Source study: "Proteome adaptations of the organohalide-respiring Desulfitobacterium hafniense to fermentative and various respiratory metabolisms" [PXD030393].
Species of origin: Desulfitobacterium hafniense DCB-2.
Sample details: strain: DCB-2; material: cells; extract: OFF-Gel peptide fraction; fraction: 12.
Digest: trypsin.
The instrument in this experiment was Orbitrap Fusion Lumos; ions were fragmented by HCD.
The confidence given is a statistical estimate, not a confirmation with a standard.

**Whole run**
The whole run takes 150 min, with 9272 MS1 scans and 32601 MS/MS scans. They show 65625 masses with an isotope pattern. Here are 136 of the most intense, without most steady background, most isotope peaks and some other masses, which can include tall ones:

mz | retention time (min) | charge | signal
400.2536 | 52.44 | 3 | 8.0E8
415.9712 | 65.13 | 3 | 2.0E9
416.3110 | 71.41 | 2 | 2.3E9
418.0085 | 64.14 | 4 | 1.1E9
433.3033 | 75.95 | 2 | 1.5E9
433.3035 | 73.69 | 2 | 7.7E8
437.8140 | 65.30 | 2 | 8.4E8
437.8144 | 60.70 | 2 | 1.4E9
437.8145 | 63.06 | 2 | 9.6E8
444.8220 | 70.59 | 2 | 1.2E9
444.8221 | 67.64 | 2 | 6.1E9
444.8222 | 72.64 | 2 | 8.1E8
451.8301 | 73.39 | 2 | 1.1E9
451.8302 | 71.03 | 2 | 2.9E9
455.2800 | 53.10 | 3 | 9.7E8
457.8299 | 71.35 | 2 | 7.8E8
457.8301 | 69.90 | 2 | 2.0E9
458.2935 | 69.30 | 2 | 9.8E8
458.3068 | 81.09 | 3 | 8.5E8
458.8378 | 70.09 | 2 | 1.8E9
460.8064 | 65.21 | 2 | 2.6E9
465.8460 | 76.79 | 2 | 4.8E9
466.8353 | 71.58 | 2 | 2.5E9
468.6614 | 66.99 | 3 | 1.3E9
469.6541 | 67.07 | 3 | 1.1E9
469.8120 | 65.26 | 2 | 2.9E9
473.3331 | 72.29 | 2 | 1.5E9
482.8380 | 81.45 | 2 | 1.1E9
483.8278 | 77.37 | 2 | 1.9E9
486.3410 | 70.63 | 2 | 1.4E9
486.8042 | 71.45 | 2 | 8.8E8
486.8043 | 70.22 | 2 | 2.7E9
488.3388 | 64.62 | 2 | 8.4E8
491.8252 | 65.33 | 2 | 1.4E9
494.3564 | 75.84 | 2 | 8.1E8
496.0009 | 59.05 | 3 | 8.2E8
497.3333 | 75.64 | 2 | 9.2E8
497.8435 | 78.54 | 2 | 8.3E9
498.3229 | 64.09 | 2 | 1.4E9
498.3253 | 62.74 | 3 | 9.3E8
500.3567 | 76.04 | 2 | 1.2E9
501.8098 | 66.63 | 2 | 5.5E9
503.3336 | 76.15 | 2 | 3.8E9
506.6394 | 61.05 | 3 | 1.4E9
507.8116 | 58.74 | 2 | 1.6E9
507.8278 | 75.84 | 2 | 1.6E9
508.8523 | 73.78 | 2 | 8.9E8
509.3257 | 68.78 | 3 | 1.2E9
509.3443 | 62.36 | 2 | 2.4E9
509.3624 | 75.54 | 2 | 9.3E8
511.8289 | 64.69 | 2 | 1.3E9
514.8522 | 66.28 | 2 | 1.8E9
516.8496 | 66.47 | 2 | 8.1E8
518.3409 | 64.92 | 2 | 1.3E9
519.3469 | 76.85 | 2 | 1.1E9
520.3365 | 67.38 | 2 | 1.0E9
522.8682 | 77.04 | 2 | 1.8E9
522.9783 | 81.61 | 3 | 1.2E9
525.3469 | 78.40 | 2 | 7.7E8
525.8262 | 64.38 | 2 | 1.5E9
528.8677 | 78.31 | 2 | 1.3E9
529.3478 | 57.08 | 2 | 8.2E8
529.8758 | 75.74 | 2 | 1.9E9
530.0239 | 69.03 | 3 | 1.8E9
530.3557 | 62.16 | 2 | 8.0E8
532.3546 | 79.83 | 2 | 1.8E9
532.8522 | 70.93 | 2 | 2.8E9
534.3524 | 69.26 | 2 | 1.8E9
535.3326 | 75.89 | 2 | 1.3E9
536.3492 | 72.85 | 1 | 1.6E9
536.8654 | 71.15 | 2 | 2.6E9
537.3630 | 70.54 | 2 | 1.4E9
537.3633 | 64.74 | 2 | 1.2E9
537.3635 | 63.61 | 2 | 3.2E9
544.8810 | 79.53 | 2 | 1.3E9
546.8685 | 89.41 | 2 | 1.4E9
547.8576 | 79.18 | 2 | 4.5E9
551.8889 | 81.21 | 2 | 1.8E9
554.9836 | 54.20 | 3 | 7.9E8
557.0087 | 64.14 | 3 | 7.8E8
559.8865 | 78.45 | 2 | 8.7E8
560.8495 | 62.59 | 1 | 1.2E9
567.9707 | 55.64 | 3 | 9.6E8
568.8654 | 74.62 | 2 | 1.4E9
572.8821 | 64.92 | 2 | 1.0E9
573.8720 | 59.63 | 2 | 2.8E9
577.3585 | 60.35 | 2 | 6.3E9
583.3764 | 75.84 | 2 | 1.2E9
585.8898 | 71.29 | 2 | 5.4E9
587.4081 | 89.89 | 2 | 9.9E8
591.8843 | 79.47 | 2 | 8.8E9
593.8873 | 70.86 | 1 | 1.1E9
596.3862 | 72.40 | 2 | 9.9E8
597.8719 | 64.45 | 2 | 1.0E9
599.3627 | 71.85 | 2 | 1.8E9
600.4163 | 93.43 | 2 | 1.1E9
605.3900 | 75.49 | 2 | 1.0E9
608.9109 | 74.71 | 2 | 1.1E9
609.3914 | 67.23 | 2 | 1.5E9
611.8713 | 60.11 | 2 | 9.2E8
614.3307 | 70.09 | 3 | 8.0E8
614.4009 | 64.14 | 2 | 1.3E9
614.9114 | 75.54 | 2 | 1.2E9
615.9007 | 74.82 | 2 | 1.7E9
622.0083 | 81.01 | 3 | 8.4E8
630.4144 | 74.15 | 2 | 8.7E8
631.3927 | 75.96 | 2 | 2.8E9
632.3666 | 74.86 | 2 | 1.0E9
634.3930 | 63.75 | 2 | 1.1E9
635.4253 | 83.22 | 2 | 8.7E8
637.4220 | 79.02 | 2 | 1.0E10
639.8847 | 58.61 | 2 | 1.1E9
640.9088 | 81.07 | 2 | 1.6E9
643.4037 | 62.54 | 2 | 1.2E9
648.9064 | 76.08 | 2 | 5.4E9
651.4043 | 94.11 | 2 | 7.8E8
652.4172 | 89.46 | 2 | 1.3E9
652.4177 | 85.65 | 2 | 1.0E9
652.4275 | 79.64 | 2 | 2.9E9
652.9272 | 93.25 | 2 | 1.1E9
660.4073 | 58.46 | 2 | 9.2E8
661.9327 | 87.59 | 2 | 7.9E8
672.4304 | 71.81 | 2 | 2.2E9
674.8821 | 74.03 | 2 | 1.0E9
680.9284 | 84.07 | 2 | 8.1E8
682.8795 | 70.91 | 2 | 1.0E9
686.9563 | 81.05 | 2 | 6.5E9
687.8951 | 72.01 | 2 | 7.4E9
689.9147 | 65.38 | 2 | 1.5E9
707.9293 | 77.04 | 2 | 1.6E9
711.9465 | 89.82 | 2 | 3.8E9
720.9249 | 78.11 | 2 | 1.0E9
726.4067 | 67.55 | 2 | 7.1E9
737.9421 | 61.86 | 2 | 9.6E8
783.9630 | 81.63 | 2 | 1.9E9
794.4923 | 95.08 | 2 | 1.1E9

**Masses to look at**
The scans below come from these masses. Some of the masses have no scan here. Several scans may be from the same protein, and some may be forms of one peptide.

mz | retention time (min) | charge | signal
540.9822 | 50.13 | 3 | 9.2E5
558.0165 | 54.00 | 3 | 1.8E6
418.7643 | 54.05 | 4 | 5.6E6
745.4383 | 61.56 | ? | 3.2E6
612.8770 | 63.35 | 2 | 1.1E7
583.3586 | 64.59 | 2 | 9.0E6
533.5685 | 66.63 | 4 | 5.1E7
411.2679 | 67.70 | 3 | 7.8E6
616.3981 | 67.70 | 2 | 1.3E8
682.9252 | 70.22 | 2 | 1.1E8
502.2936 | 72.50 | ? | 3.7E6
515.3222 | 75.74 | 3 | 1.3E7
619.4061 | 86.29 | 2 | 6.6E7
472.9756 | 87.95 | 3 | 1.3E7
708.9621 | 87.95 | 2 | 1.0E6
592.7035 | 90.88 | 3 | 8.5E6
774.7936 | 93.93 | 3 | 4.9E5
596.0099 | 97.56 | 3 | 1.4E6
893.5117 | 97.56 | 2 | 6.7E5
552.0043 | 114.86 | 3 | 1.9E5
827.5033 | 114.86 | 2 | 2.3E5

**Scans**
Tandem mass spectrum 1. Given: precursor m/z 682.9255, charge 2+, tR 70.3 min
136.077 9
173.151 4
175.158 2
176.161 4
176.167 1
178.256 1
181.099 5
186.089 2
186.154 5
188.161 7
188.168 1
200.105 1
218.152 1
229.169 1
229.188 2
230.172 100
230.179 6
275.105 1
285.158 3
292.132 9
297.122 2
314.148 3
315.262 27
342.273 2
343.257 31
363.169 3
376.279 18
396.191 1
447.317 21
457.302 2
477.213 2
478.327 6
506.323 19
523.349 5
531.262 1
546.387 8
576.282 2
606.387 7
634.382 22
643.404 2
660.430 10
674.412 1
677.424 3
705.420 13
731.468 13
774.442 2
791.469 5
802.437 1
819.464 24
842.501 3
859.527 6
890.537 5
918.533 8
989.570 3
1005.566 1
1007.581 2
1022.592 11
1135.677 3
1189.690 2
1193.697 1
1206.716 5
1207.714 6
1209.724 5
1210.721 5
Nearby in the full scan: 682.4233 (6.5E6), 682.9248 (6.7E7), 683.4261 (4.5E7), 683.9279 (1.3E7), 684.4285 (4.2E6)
Peak identities: 376.279 y1 +K(tmt) | 447.317 y2 +A | 546.387 y3 +V | 660.430 y4 +N | 731.468 y5 +A | 859.527 y6 +Q | 1022.592 y7 +Y | 343.257 b1 +(tmt)-I | 506.323 b2 +Y | 634.382 b3 +Q | 705.420 b4 +A | 819.464 b5 +N | 918.533 b6 +V | 989.570 b7 +A | 643.404 y4-NH3 | 842.501 y6-NH3 | 1005.566 y7-NH3 | 802.437 b5-NH3 | 315.262 a1 | 478.327 a2 | 606.387 a3 | 677.424 a4 | 791.469 a5 | 890.537 a6 | 674.412 precursor-NH3^2+ | 186.089 internal AN | 200.105 internal QA | 285.158 internal ANV | 292.132 internal YQ | 314.148 internal QAN | 363.169 internal YQA | 477.213 internal YQAN | 136.077 imm Y | 230.172 tag ion
Top candidate: (tmt)-IYQANVAK(tmt)
Est. probability: 99%
Protein: Short-chain dehydrogenase/reductase SDR (Dhaf_3341, B8G2K9)

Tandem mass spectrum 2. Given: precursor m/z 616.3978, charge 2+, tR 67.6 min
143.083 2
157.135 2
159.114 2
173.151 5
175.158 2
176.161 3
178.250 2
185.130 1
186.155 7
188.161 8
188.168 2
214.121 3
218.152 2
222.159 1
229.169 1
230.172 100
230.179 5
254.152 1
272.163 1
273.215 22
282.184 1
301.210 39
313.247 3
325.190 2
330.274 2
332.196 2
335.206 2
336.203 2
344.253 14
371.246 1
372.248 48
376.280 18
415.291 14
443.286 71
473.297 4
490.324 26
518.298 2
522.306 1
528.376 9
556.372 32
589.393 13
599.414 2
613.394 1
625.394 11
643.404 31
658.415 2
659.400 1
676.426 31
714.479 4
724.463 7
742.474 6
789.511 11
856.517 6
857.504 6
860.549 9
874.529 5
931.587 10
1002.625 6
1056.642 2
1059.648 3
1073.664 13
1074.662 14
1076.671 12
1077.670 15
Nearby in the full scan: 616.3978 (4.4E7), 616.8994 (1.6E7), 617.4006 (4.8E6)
Peak identities: 376.280 y1 +K(tmt) | 490.324 y2 +N | 589.393 y3 +V | 676.426 y4 +S | 789.511 y5 +I | 860.549 y6 +A | 931.587 y7 +A | 301.210 b1 +(tmt)-A | 372.248 b2 +A | 443.286 b3 +A | 556.372 b4 +I | 643.404 b5 +S | 742.474 b6 +V | 856.517 b7 +N | 473.297 y2-NH3 | 658.415 y4-H2O | 659.400 y4-NH3 | 625.394 b5-H2O | 724.463 b6-H2O | 273.215 a1 | 344.253 a2 | 415.291 a3 | 528.376 a4 | 714.479 a6 | 143.083 internal AA | 157.135 internal AI-CO | 185.130 internal AI | 214.121 internal VN | 254.152 internal AIS-H2O | 272.163 internal AIS | 230.172 tag ion
Top candidate: (tmt)-AAAISVNK(tmt)
Est. probability: 99%
Protein: Short-chain dehydrogenase/reductase SDR (Dhaf_3341, B8G2K9)

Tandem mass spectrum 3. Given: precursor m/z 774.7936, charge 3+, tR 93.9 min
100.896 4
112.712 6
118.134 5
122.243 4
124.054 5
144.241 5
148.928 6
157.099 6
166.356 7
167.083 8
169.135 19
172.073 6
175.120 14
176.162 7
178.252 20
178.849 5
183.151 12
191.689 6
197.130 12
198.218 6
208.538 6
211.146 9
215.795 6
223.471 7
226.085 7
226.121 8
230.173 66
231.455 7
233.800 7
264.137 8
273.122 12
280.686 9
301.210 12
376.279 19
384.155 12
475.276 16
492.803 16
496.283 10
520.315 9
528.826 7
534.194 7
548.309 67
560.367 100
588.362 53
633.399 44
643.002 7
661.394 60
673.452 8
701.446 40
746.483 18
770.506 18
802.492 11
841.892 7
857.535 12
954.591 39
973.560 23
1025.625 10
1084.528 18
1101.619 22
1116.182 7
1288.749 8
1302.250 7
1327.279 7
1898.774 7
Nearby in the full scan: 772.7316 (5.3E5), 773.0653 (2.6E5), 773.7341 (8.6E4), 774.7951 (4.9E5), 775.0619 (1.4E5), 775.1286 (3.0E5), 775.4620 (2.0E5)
Peak identities: 376.279 y1 +K(tmt) | 560.367 y3 +PS | 280.686 y3^2+ | 673.452 y4 +L | 770.506 y5 +P | 857.535 y6 +S | 954.591 y7 +P | 1025.625 y8 +A | 301.210 b1 +(tmt)-A | 475.276 b3 +SS | 588.362 b4 +L | 701.446 b5 +L | 802.492 b6 +T | 973.560 b8 +GN | 1101.619 b9 +Q | 273.122 internal TGN | 230.173 tag ion
Top candidate: (tmt)-ASSLLTGNQPVAPSPLPSK(tmt)
Est. probability: 99%
Protein: NADH:flavin oxidoreductase/NADH oxidase (Dhaf_4536, B8FWN9)

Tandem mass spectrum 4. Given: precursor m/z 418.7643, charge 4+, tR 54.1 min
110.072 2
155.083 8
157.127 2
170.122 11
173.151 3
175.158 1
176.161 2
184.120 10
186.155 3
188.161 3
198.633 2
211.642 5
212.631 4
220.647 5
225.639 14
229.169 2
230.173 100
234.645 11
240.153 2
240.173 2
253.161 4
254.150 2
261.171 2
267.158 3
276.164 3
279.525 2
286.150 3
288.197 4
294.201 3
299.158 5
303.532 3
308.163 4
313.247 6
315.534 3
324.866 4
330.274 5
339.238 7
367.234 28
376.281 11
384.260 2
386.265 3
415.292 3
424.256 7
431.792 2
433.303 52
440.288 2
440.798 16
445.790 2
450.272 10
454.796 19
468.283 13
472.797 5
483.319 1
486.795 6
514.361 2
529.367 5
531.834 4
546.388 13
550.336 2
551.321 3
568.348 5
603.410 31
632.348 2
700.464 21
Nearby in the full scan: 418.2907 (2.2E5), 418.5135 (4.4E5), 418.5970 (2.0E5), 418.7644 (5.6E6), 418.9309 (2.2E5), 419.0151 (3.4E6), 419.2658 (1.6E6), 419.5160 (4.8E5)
Peak identities: 376.281 y1 +K(tmt) | 433.303 y2 +G | 546.388 y3 +L | 603.410 y4 +G | 700.464 y5 +P | 529.367 y6^2+ +K(tmt) | 367.234 b1 +(tmt)-H | 184.120 b1^2+ | 468.283 b2 +T | 234.645 b2^2+ | 308.163 b3^2+ +M(ox) | 486.795 b4^2+ +K(tmt) | 324.866 b4^3+ | 415.292 y2-H2O | 450.272 b2-H2O | 225.639 b2-H2O^2+ | 551.321 b3-CH4SO | 299.158 b3-H2O^2+ | 339.238 a1 | 440.288 a2 | 155.083 internal PG | 110.072 imm H | 230.173 tag ion
Top candidate: (tmt)-HTM(ox)K(tmt)PGLGK(tmt)
Est. probability: 99%
Protein: Glutamyl-tRNA(Gln) amidotransferase subunit A (gatA, B8FP46)

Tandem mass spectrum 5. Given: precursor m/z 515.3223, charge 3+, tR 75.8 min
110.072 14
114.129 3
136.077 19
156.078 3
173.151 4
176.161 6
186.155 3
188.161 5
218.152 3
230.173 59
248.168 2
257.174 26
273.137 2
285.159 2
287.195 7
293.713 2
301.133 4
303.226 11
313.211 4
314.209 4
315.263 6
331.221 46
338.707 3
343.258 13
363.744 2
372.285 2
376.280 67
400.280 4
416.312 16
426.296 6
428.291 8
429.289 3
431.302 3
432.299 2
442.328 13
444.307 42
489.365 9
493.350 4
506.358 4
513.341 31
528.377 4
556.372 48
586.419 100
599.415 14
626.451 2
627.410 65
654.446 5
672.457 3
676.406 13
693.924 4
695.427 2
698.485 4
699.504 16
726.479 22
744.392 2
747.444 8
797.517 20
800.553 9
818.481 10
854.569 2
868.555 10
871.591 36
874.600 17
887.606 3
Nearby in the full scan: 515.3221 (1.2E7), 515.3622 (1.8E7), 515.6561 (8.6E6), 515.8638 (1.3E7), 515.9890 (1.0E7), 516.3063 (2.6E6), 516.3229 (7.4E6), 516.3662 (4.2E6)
Peak identities: 376.280 y1 +K(tmt) | 513.341 y2 +H | 257.174 y2^2+ | 676.406 y3 +Y | 338.707 y3^2+ | 747.444 y4 +A | 818.481 y5 +A | 343.258 b1 +(tmt)-I | 442.328 b2 +V | 556.372 b3 +N | 627.410 b4 +A | 726.479 b5 +V | 797.517 b6 +A | 868.555 b7 +A | 315.263 a1 | 528.377 a3 | 599.415 a4 | 698.485 a5 | 273.137 internal YH-CO | 285.159 internal VNA | 301.133 internal YH | 110.072 imm H | 136.077 imm Y | 230.173 tag ion
Top candidate: (tmt)-IVNAVAAYHK(tmt)
Est. probability: 99%
Protein: Type III pantothenate kinase (coaX, B8FZE5)

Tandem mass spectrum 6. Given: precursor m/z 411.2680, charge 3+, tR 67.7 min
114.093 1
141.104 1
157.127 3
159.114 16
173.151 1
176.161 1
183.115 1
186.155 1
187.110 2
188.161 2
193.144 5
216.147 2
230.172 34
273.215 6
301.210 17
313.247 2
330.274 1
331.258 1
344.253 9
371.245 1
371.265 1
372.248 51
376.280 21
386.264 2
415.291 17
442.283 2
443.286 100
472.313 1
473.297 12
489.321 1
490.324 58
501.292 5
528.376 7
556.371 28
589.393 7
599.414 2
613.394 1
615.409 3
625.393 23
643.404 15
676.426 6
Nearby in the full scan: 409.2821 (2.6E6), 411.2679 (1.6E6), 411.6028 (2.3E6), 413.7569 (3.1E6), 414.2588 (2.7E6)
The same neutral mass as scan 2, in a different charge state and at about the same time. Shared peaks include that scan's b2, b3, b4, b5, y1, y2, y3 and y4.
Peak identities: 376.280 y1 +K(tmt) | 490.324 y2 +N | 589.393 y3 +V | 676.426 y4 +S | 301.210 b1 +(tmt)-A | 372.248 b2 +A | 443.286 b3 +A | 556.371 b4 +I | 643.404 b5 +S | 472.313 y2-H2O | 473.297 y2-NH3 | 625.393 b5-H2O | 273.215 a1 | 344.253 a2 | 415.291 a3 | 528.376 a4 | 615.409 a5 | 159.114 internal SV-CO | 187.110 internal SV | 230.172 tag ion
Top candidate: (tmt)-AAAISVNK(tmt)
Est. probability: 99%
Protein: Short-chain dehydrogenase/reductase SDR (Dhaf_3341, B8G2K9)

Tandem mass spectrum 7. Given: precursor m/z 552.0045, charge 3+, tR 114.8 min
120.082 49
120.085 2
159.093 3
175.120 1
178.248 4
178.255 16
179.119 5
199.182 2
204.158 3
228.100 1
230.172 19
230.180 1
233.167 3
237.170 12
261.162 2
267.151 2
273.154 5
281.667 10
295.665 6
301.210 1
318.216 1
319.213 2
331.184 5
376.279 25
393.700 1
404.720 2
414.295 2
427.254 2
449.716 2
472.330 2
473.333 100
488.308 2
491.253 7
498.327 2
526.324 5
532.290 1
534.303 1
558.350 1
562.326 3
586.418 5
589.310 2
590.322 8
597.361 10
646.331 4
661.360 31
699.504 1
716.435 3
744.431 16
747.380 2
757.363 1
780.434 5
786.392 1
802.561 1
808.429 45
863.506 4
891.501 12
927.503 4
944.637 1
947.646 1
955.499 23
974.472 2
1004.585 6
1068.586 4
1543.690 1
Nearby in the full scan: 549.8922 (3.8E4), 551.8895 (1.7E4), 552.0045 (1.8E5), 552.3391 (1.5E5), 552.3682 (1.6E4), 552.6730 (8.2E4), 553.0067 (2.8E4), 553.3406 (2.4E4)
Peak identities: 376.279 y1 +K(tmt) | 473.333 y2 +P | 237.170 y2^2+ | 586.418 y3 +I | 699.504 y4 +L | 491.253 b2 +(tmt)-M(ox)N | 590.322 b3 +V | 661.360 b4 +A | 808.429 b5 +F | 955.499 b6 +F | 1068.586 b7 +L | 427.254 b2-CH4SO | 526.324 b3-CH4SO | 597.361 b4-CH4SO | 744.431 b5-CH4SO | 891.501 b6-CH4SO | 1004.585 b7-CH4SO | 562.326 a3 | 780.434 a5 | 927.503 a6 | 233.167 internal FL-CO | 261.162 internal FL | 120.082 imm F | 230.172 tag ion
Top candidate: (tmt)-M(ox)NVAFFLIPK(tmt)
Est. probability: 99%
Protein: CBS domain containing protein (Dhaf_3340, B8G2K8)

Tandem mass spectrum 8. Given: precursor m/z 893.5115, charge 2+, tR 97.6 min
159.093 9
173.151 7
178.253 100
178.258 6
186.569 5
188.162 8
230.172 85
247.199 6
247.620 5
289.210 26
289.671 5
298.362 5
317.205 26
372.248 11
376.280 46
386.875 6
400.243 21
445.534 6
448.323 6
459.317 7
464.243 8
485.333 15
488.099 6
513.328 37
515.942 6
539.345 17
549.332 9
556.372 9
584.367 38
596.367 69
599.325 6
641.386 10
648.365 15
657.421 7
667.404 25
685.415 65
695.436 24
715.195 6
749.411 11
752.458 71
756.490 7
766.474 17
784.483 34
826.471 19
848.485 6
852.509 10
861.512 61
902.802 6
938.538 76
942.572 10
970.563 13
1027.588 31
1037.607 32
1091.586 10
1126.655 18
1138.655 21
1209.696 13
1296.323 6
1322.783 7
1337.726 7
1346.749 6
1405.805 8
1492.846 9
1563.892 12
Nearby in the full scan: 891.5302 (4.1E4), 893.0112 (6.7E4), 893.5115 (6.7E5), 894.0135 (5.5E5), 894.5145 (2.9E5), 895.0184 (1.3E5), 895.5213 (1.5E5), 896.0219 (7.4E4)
Peak identities: 376.280 y1 +K(tmt) | 539.345 y2 +Y | 596.367 y3 +G | 695.436 y4 +V | 752.458 y5 +G | 938.538 y6 +W | 1037.607 y7 +V | 1138.655 y8 +T | 1209.696 y9 +A | 1322.783 y10 +L | 317.205 b1 +(tmt)-S | 464.243 b2 +M(ox) | 648.365 b4 +LA | 749.411 b5 +T | 848.485 b6 +V | 1091.586 b8 +WG | 400.243 b2-CH4SO | 513.328 b3-CH4SO | 584.367 b4-CH4SO | 685.415 b5-CH4SO | 784.483 b6-CH4SO | 970.563 b7-CH4SO | 1027.588 b8-CH4SO | 1126.655 b9-CH4SO | 1346.749 b11-CH4SO | 289.210 a1 | 549.332 a3 | 861.512 precursor-CH4SO^2+ | 159.093 imm W | 230.172 tag ion
Top candidate: (tmt)-SM(ox)LATVWGVGYK(tmt)
Est. probability: 99%
Protein: Stage 0 sporulation protein A homolog (Dhaf_3739, B8FRJ5)

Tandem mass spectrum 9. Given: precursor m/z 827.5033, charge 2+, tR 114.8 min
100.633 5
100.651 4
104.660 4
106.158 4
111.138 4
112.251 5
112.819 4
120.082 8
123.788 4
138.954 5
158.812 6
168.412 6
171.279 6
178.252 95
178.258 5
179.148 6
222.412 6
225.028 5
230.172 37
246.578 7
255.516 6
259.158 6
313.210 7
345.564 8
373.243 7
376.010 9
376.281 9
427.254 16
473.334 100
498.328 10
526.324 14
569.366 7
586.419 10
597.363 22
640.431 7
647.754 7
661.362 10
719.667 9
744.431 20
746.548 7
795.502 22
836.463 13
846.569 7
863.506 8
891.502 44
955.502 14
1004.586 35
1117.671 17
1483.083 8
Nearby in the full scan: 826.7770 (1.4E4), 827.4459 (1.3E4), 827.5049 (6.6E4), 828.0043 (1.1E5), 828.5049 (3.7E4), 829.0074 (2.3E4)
Same neutral mass as scan 7, in a different charge state and at about the same time. Shared peaks include scan 7's b4, b6, y1, y2 and y3.
Peak identities: 376.281 y1 +K(tmt) | 473.334 y2 +P | 586.419 y3 +I | 846.569 y5 +FL | 661.362 b4 | 955.502 b6 +FF | 427.254 b2-CH4SO | 526.324 b3-CH4SO | 597.363 b4-CH4SO | 744.431 b5-CH4SO | 891.502 b6-CH4SO | 1004.586 b7-CH4SO | 1117.671 b8-CH4SO | 795.502 precursor-CH4SO^2+ | 120.082 imm F | 230.172 tag ion
Top candidate: (tmt)-M(ox)NVAFFLIPK(tmt)
Est. probability: 99%
Protein: CBS domain containing protein (Dhaf_3340, B8G2K8)

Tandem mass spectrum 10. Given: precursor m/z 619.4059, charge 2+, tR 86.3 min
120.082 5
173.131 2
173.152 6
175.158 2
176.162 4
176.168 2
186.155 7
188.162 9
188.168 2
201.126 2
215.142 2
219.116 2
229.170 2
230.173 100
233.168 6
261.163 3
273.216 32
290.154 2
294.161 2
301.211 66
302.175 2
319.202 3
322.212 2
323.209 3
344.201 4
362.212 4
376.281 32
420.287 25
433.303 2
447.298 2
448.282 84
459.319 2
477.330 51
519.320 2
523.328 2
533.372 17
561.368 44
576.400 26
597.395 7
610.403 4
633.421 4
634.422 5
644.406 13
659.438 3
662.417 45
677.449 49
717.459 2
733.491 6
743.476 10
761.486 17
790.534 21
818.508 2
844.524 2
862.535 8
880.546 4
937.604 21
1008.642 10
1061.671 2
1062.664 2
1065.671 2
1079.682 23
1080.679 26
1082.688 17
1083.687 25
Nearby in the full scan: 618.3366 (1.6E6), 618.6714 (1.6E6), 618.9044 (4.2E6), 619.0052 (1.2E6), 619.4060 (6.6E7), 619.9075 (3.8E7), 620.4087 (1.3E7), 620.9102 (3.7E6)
Peak identities: 376.281 y1 +K(tmt) | 477.330 y2 +T | 576.400 y3 +V | 677.449 y4 +T | 790.534 y5 +I | 937.604 y6 +F | 301.211 b1 +(tmt)-A | 448.282 b2 +F | 561.368 b3 +I | 662.417 b4 +T | 761.486 b5 +V | 862.535 b6 +T | 459.319 y2-H2O | 659.438 y4-H2O | 644.406 b4-H2O | 743.476 b5-H2O | 844.524 b6-H2O | 273.216 a1 | 420.287 a2 | 533.372 a3 | 634.422 a4 | 733.491 a5 | 610.403 precursor-H2O^2+ | 173.131 internal TV-CO | 201.126 internal TV | 215.142 internal IT | 233.168 internal FI-CO | 261.163 internal FI | 302.175 internal TVT | 344.201 internal FIT-H2O | 362.212 internal FIT | 120.082 imm F | 230.173 tag ion
Top candidate: (tmt)-AFITVTK(tmt)
Est. probability: 99%
Protein: Glutamyl-tRNA(Gln) amidotransferase subunit A (gatA, B8FP46)

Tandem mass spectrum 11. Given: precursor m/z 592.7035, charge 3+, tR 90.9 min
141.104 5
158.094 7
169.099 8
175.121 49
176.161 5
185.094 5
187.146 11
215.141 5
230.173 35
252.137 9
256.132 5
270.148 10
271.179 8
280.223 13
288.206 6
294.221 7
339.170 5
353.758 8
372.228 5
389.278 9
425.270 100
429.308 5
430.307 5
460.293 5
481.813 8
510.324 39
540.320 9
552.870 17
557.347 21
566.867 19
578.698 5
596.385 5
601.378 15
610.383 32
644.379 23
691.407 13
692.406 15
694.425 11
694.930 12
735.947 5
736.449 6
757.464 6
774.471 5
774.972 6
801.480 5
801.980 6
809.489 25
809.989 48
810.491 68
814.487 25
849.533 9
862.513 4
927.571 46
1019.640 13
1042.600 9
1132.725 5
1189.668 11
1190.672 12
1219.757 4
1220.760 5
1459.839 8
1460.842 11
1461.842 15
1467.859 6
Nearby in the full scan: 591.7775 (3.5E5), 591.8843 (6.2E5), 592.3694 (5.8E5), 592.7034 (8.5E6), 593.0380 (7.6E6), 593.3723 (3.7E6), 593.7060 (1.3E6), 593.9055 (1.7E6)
Peak identities: 175.121 y1 +R | 288.206 y2 +I | 460.293 y4 +AT | 557.347 y5 +P | 644.379 y6 +S | 757.464 y7 +I | 814.487 y8 +G | 927.571 y9 +L | 1042.600 y10 +D | 1189.668 y11 +F | 294.221 b1^2+ +(tmt)-K(tmt) | 849.533 b3 +FD | 425.270 b3^2+ | 481.813 b4^2+ +L | 1019.640 b5 +G | 510.324 b5^2+ | 1132.725 b6 +I | 566.867 b6^2+ | 1219.757 b7 +S | 610.383 b7^2+ | 694.425 b9^2+ +PA | 158.094 y1-NH3 | 271.179 y2-NH3 | 372.228 y3-NH3 | 540.320 y5-NH3 | 601.378 b7-H2O^2+ | 735.947 b10-H2O^2+ | 141.104 internal PA-CO | 169.099 internal PA | 185.094 internal SP | 187.146 internal TI-CO | 215.141 internal TI | 252.137 internal PAT-H2O | 256.132 internal SPA | 270.148 internal PAT | 230.173 tag ion | 694.930 b9^2+ M+1 | 736.449 b10-H2O^2+ M+1 | 1190.672 y11 M+1 | 1220.760 b7 M+1
Top candidate: (tmt)-K(tmt)FDLGISPATIR
Est. probability: 99%
Protein: Heat-inducible transcription repressor HrcA (hrcA, B8FUN6)

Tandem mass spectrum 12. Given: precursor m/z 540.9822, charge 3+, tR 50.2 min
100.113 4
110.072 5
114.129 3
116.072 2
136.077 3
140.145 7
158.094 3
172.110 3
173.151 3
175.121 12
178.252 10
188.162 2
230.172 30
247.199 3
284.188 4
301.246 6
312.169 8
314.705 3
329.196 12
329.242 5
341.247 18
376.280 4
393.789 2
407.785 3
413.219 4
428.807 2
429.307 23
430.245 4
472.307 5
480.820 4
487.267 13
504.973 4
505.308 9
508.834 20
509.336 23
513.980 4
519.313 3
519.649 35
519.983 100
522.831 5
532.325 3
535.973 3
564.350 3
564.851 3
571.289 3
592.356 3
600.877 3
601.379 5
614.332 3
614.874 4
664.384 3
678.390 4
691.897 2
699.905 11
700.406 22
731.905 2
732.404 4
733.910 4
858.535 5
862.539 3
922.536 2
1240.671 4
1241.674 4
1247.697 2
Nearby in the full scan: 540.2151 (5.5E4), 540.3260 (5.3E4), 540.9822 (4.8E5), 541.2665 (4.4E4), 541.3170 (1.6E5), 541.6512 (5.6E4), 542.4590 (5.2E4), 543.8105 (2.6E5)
Peak identities: 175.121 y1 +R | 329.196 y3 +PG | 430.245 y4 +T | 329.242 b1 +(tmt)-V | 407.785 b3^2+ +QK(tmt) | 472.307 b4^2+ +E | 522.831 b5^2+ +T | 158.094 y1-NH3 | 312.169 y3-NH3 | 413.219 y4-NH3 | 614.332 y6-CH4SO | 301.246 a1 | 429.307 a2 | 519.649 precursor-CH4SO^3+ | 230.172 tag ion
Top candidate: (tmt)-VQK(tmt)ETM(ox)TPGR
Est. probability: 99%
Protein: ABC transporter related (Dhaf_2258, B8FSS8)

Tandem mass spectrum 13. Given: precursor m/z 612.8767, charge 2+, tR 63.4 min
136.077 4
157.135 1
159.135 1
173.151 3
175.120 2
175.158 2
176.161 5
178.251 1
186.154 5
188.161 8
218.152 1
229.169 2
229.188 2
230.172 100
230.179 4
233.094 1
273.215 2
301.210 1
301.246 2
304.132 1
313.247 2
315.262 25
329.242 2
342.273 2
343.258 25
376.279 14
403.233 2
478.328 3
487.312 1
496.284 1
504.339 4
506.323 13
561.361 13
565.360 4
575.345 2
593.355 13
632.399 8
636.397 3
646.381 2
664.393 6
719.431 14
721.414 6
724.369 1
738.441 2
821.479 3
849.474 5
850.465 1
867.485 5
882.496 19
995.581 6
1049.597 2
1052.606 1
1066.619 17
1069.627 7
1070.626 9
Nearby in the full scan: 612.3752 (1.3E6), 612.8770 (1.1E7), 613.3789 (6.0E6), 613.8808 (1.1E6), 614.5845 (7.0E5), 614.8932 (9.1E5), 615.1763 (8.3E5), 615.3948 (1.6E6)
Peak identities: 376.279 y1 +K(tmt) | 504.339 y2 +Q | 561.361 y3 +G | 632.399 y4 +A | 719.431 y5 +S | 882.496 y6 +Y | 343.258 b1 +(tmt)-I | 506.323 b2 +Y | 593.355 b3 +S | 664.393 b4 +A | 721.414 b5 +G | 849.474 b6 +Q | 487.312 y2-NH3 | 575.345 b3-H2O | 646.381 b4-H2O | 315.262 a1 | 478.328 a2 | 565.360 a3 | 636.397 a4 | 821.479 a6 | 136.077 imm Y | 230.172 tag ion
Top candidate: (tmt)-IYSAGQK(tmt)
Est. probability: 99%
Protein: PF04016 domain protein (Dhaf_4260, B8FUJ5)

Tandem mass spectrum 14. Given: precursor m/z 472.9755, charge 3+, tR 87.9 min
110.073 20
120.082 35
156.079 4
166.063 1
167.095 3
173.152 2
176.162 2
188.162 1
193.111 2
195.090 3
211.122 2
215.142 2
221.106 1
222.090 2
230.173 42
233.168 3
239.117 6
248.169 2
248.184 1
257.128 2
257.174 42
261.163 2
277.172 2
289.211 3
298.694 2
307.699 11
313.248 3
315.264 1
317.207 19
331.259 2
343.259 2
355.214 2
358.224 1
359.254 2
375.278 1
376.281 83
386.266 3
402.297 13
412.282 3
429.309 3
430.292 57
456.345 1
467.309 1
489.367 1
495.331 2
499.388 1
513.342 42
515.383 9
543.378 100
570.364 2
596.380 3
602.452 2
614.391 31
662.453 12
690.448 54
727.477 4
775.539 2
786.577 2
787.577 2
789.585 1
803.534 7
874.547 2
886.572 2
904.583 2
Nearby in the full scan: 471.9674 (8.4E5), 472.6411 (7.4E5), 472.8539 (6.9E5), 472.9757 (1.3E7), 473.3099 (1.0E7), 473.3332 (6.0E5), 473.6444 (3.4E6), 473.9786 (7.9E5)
Peak identities: 376.281 y1 +K(tmt) | 513.342 y2 +H | 257.174 y2^2+ | 614.391 y3 +T | 307.699 y3^2+ | 727.477 y4 +I | 874.547 y5 +F | 317.207 b1 +(tmt)-S | 430.292 b2 +I | 543.378 b3 +L | 690.448 b4 +F | 803.534 b5 +I | 904.583 b6 +T | 359.254 y1-NH3 | 495.331 y2-H2O | 596.380 y3-H2O | 298.694 y3-H2O^2+ | 412.282 b2-H2O | 886.572 b6-H2O | 289.211 a1 | 402.297 a2 | 515.383 a3 | 662.453 a4 | 775.539 a5 | 211.122 internal TH-CO | 215.142 internal IT | 221.106 internal TH-H2O | 233.168 internal LF-CO | 239.117 internal TH | 261.163 internal LF | 110.073 imm H | 120.082 imm F | 230.173 tag ion
Top candidate: (tmt)-SILFITHK(tmt)
Est. probability: 99%
Protein: ABC transporter related (Dhaf_2258, B8FSS8)

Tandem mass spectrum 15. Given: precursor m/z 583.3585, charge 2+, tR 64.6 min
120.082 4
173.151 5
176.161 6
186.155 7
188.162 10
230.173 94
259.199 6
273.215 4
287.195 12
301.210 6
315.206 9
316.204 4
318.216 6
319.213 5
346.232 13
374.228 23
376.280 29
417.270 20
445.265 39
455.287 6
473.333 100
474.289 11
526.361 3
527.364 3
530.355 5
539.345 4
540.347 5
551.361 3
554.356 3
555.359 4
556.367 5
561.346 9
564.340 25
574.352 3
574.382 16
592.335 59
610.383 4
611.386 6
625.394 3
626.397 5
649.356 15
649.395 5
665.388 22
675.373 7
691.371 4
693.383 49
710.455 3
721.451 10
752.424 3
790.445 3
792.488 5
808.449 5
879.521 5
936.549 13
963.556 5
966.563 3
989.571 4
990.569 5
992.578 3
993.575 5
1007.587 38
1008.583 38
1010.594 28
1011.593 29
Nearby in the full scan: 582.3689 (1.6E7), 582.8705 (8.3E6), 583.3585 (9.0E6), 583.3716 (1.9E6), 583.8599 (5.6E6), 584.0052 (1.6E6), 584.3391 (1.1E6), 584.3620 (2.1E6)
Peak identities: 376.280 y1 +K(tmt) | 473.333 y2 +P | 574.382 y3 +T | 721.451 y4 +F | 792.488 y5 +A | 879.521 y6 +S | 287.195 b1 +(tmt)-G | 374.228 b2 +S | 445.265 b3 +A | 592.335 b4 +F | 693.383 b5 +T | 790.445 b6 +P | 556.367 y3-H2O | 675.373 b5-H2O | 259.199 a1 | 346.232 a2 | 417.270 a3 | 564.340 a4 | 665.388 a5 | 574.352 precursor-H2O^2+ | 120.082 imm F | 230.173 tag ion
Top candidate: (tmt)-GSAFTPK(tmt)
Est. probability: 99%
Protein: GP21 protein (Dhaf_4387, B8FVJ0)

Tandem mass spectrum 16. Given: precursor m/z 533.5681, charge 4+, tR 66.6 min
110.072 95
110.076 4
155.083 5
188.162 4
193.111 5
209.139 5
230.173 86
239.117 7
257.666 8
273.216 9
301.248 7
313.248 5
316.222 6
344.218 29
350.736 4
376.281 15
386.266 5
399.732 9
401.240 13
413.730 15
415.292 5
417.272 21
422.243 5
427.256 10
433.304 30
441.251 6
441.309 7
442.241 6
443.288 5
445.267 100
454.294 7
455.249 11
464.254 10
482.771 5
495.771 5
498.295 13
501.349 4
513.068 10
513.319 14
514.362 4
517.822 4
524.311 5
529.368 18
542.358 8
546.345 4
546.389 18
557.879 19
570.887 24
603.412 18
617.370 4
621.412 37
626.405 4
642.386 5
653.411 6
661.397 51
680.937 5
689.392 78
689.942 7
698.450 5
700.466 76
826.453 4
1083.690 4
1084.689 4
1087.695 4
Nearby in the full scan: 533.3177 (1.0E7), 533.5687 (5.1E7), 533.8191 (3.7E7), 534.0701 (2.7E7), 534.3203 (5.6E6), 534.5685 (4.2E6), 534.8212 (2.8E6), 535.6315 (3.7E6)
Against scan 4, this peptide measures about 459.22 Da heavier. The peaks in common include scan 4's y1, y2, y3, y4, y5 and y6^2+. Moved by the same mass, divided by the ion's charge: scan 4's b1 to 826.453 (b5 here), b1^2+ to 413.730 (b5^2+ here), b2^2+ to 464.254 (b6^2+ here).
Peak identities: 376.281 y1 +K(tmt) | 433.304 y2 +G | 546.389 y3 +L | 603.412 y4 +G | 700.466 y5 +P | 350.736 y5^2+ | 529.368 y6^2+ +K(tmt) | 653.411 y8^2+ +TM(ox) | 344.218 b1 +(tmt)-N | 445.267 b2 +T | 689.392 b4 +PF | 826.453 b5 +H | 413.730 b5^2+ | 464.254 b6^2+ +T | 415.292 y2-H2O | 621.412 y8-CH4SO^2+ | 427.256 b2-H2O | 524.311 b3-H2O | 455.249 b6-H2O^2+ | 316.222 a1 | 417.272 a2 | 661.397 a4 | 155.083 internal PG | 239.117 internal HT | 110.072 imm H | 230.173 tag ion
Top candidate: (tmt)-NTPFHTM(ox)K(tmt)PGLGK(tmt)
Est. probability: 99%
Protein: Glutamyl-tRNA(Gln) amidotransferase subunit A (gatA, B8FP46)

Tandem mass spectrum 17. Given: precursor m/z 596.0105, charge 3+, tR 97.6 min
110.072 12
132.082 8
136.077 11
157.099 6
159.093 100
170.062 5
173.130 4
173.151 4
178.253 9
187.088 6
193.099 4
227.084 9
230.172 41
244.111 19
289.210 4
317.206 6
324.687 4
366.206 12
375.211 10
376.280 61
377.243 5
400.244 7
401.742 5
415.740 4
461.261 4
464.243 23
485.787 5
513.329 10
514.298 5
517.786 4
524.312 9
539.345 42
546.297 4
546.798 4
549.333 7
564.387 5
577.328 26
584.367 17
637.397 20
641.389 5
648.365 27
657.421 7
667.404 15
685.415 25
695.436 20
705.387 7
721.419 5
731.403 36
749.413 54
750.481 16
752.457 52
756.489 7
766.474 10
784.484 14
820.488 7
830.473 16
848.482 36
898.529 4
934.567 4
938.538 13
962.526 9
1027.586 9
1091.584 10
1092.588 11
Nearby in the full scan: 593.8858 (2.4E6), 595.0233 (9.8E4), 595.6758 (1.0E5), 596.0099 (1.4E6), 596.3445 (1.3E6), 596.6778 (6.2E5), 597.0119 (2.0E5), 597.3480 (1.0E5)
Same neutral mass as scan 8, at another charge and at about the same time. The peaks in common include that scan's b5, b6, b8, y1, y2, y4, y5 and y6.
Peak identities: 376.280 y1 +K(tmt) | 539.345 y2 +Y | 695.436 y4 +VG | 752.457 y5 +G | 938.538 y6 +W | 317.206 b1 +(tmt)-S | 464.243 b2 +M(ox) | 577.328 b3 +L | 648.365 b4 +A | 749.413 b5 +T | 848.482 b6 +V | 1091.584 b8 +WG | 461.261 y6-NH3^2+ | 400.244 b2-CH4SO | 513.329 b3-CH4SO | 584.367 b4-CH4SO | 685.415 b5-CH4SO | 731.403 b5-H2O | 784.484 b6-CH4SO | 830.473 b6-H2O | 1027.586 b8-CH4SO | 289.210 a1 | 549.333 a3 | 721.419 a5 | 820.488 a6 | 157.099 internal GV | 244.111 internal WG | 136.077 imm Y | 159.093 imm W | 230.172 tag ion | 1092.588 b8 M+1
Top candidate: (tmt)-SM(ox)LATVWGVGYK(tmt)
Est. probability: 99%
Protein: Stage 0 sporulation protein A homolog (Dhaf_3739, B8FRJ5)

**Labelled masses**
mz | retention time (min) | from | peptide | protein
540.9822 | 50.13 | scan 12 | (tmt)-VQK(tmt)ETM(ox)TPGR | ABC transporter related (B8FSS8)
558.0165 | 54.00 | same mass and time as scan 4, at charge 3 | (tmt)-HTM(ox)K(tmt)PGLGK(tmt) | gatA
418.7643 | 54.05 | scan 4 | (tmt)-HTM(ox)K(tmt)PGLGK(tmt) | gatA
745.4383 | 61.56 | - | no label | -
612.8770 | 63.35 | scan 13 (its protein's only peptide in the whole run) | (tmt)-IYSAGQK(tmt) | PF04016 domain protein (B8FUJ5) (rests on one peptide)
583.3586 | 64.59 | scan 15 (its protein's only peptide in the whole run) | (tmt)-GSAFTPK(tmt) | GP21 protein (B8FVJ0) (rests on one peptide)
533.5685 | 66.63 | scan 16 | (tmt)-NTPFHTM(ox)K(tmt)PGLGK(tmt) | gatA
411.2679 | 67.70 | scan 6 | (tmt)-AAAISVNK(tmt) | Short-chain dehydrogenase/reductase SDR (B8G2K9)
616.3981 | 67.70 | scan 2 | (tmt)-AAAISVNK(tmt) | Short-chain dehydrogenase/reductase SDR (B8G2K9)
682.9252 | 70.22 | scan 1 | (tmt)-IYQANVAK(tmt) | Short-chain dehydrogenase/reductase SDR (B8G2K9)
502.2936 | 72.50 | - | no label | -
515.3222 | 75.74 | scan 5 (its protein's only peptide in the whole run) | (tmt)-IVNAVAAYHK(tmt) | coaX (rests on one peptide)
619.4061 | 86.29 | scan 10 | (tmt)-AFITVTK(tmt) | gatA
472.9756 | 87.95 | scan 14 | (tmt)-SILFITHK(tmt) | ABC transporter related (B8FSS8)
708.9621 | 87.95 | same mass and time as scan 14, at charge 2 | (tmt)-SILFITHK(tmt) | ABC transporter related (B8FSS8)
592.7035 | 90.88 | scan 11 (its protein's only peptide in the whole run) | (tmt)-K(tmt)FDLGISPATIR | hrcA (rests on one peptide)
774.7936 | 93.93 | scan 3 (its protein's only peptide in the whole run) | (tmt)-ASSLLTGNQPVAPSPLPSK(tmt) | NADH:flavin oxidoreductase/NADH oxidase (B8FWN9) (rests on one peptide)
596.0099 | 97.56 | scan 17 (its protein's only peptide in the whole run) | (tmt)-SM(ox)LATVWGVGYK(tmt) | Stage 0 sporulation protein A homolog (B8FRJ5) (rests on one peptide)
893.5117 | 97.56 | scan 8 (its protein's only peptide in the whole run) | (tmt)-SM(ox)LATVWGVGYK(tmt) | Stage 0 sporulation protein A homolog (B8FRJ5) (rests on one peptide)
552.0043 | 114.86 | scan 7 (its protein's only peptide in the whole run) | (tmt)-M(ox)NVAFFLIPK(tmt) | CBS domain containing protein (B8G2K8) (rests on one peptide)
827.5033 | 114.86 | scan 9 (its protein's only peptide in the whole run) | (tmt)-M(ox)NVAFFLIPK(tmt) | CBS domain containing protein (B8G2K8) (rests on one peptide)

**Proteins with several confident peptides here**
- Scans 1, 2 and 6: 2 peptides of Short-chain dehydrogenase/reductase SDR (Dhaf_3341, B8G2K9). These scans cover residues 58-65 and 161-168 of its 245 residues.
- Scans 4, 10 and 16: 3 peptides of Glutamyl-tRNA(Gln) amidotransferase subunit A (gatA, B8FP46). These scans cover residues 42-48 and 475-487 of its 491 residues.
- Scans 12 and 14: 2 peptides of ABC transporter related (Dhaf_2258, B8FSS8). These scans cover residues 193-200 and 246-255 of its 514 residues.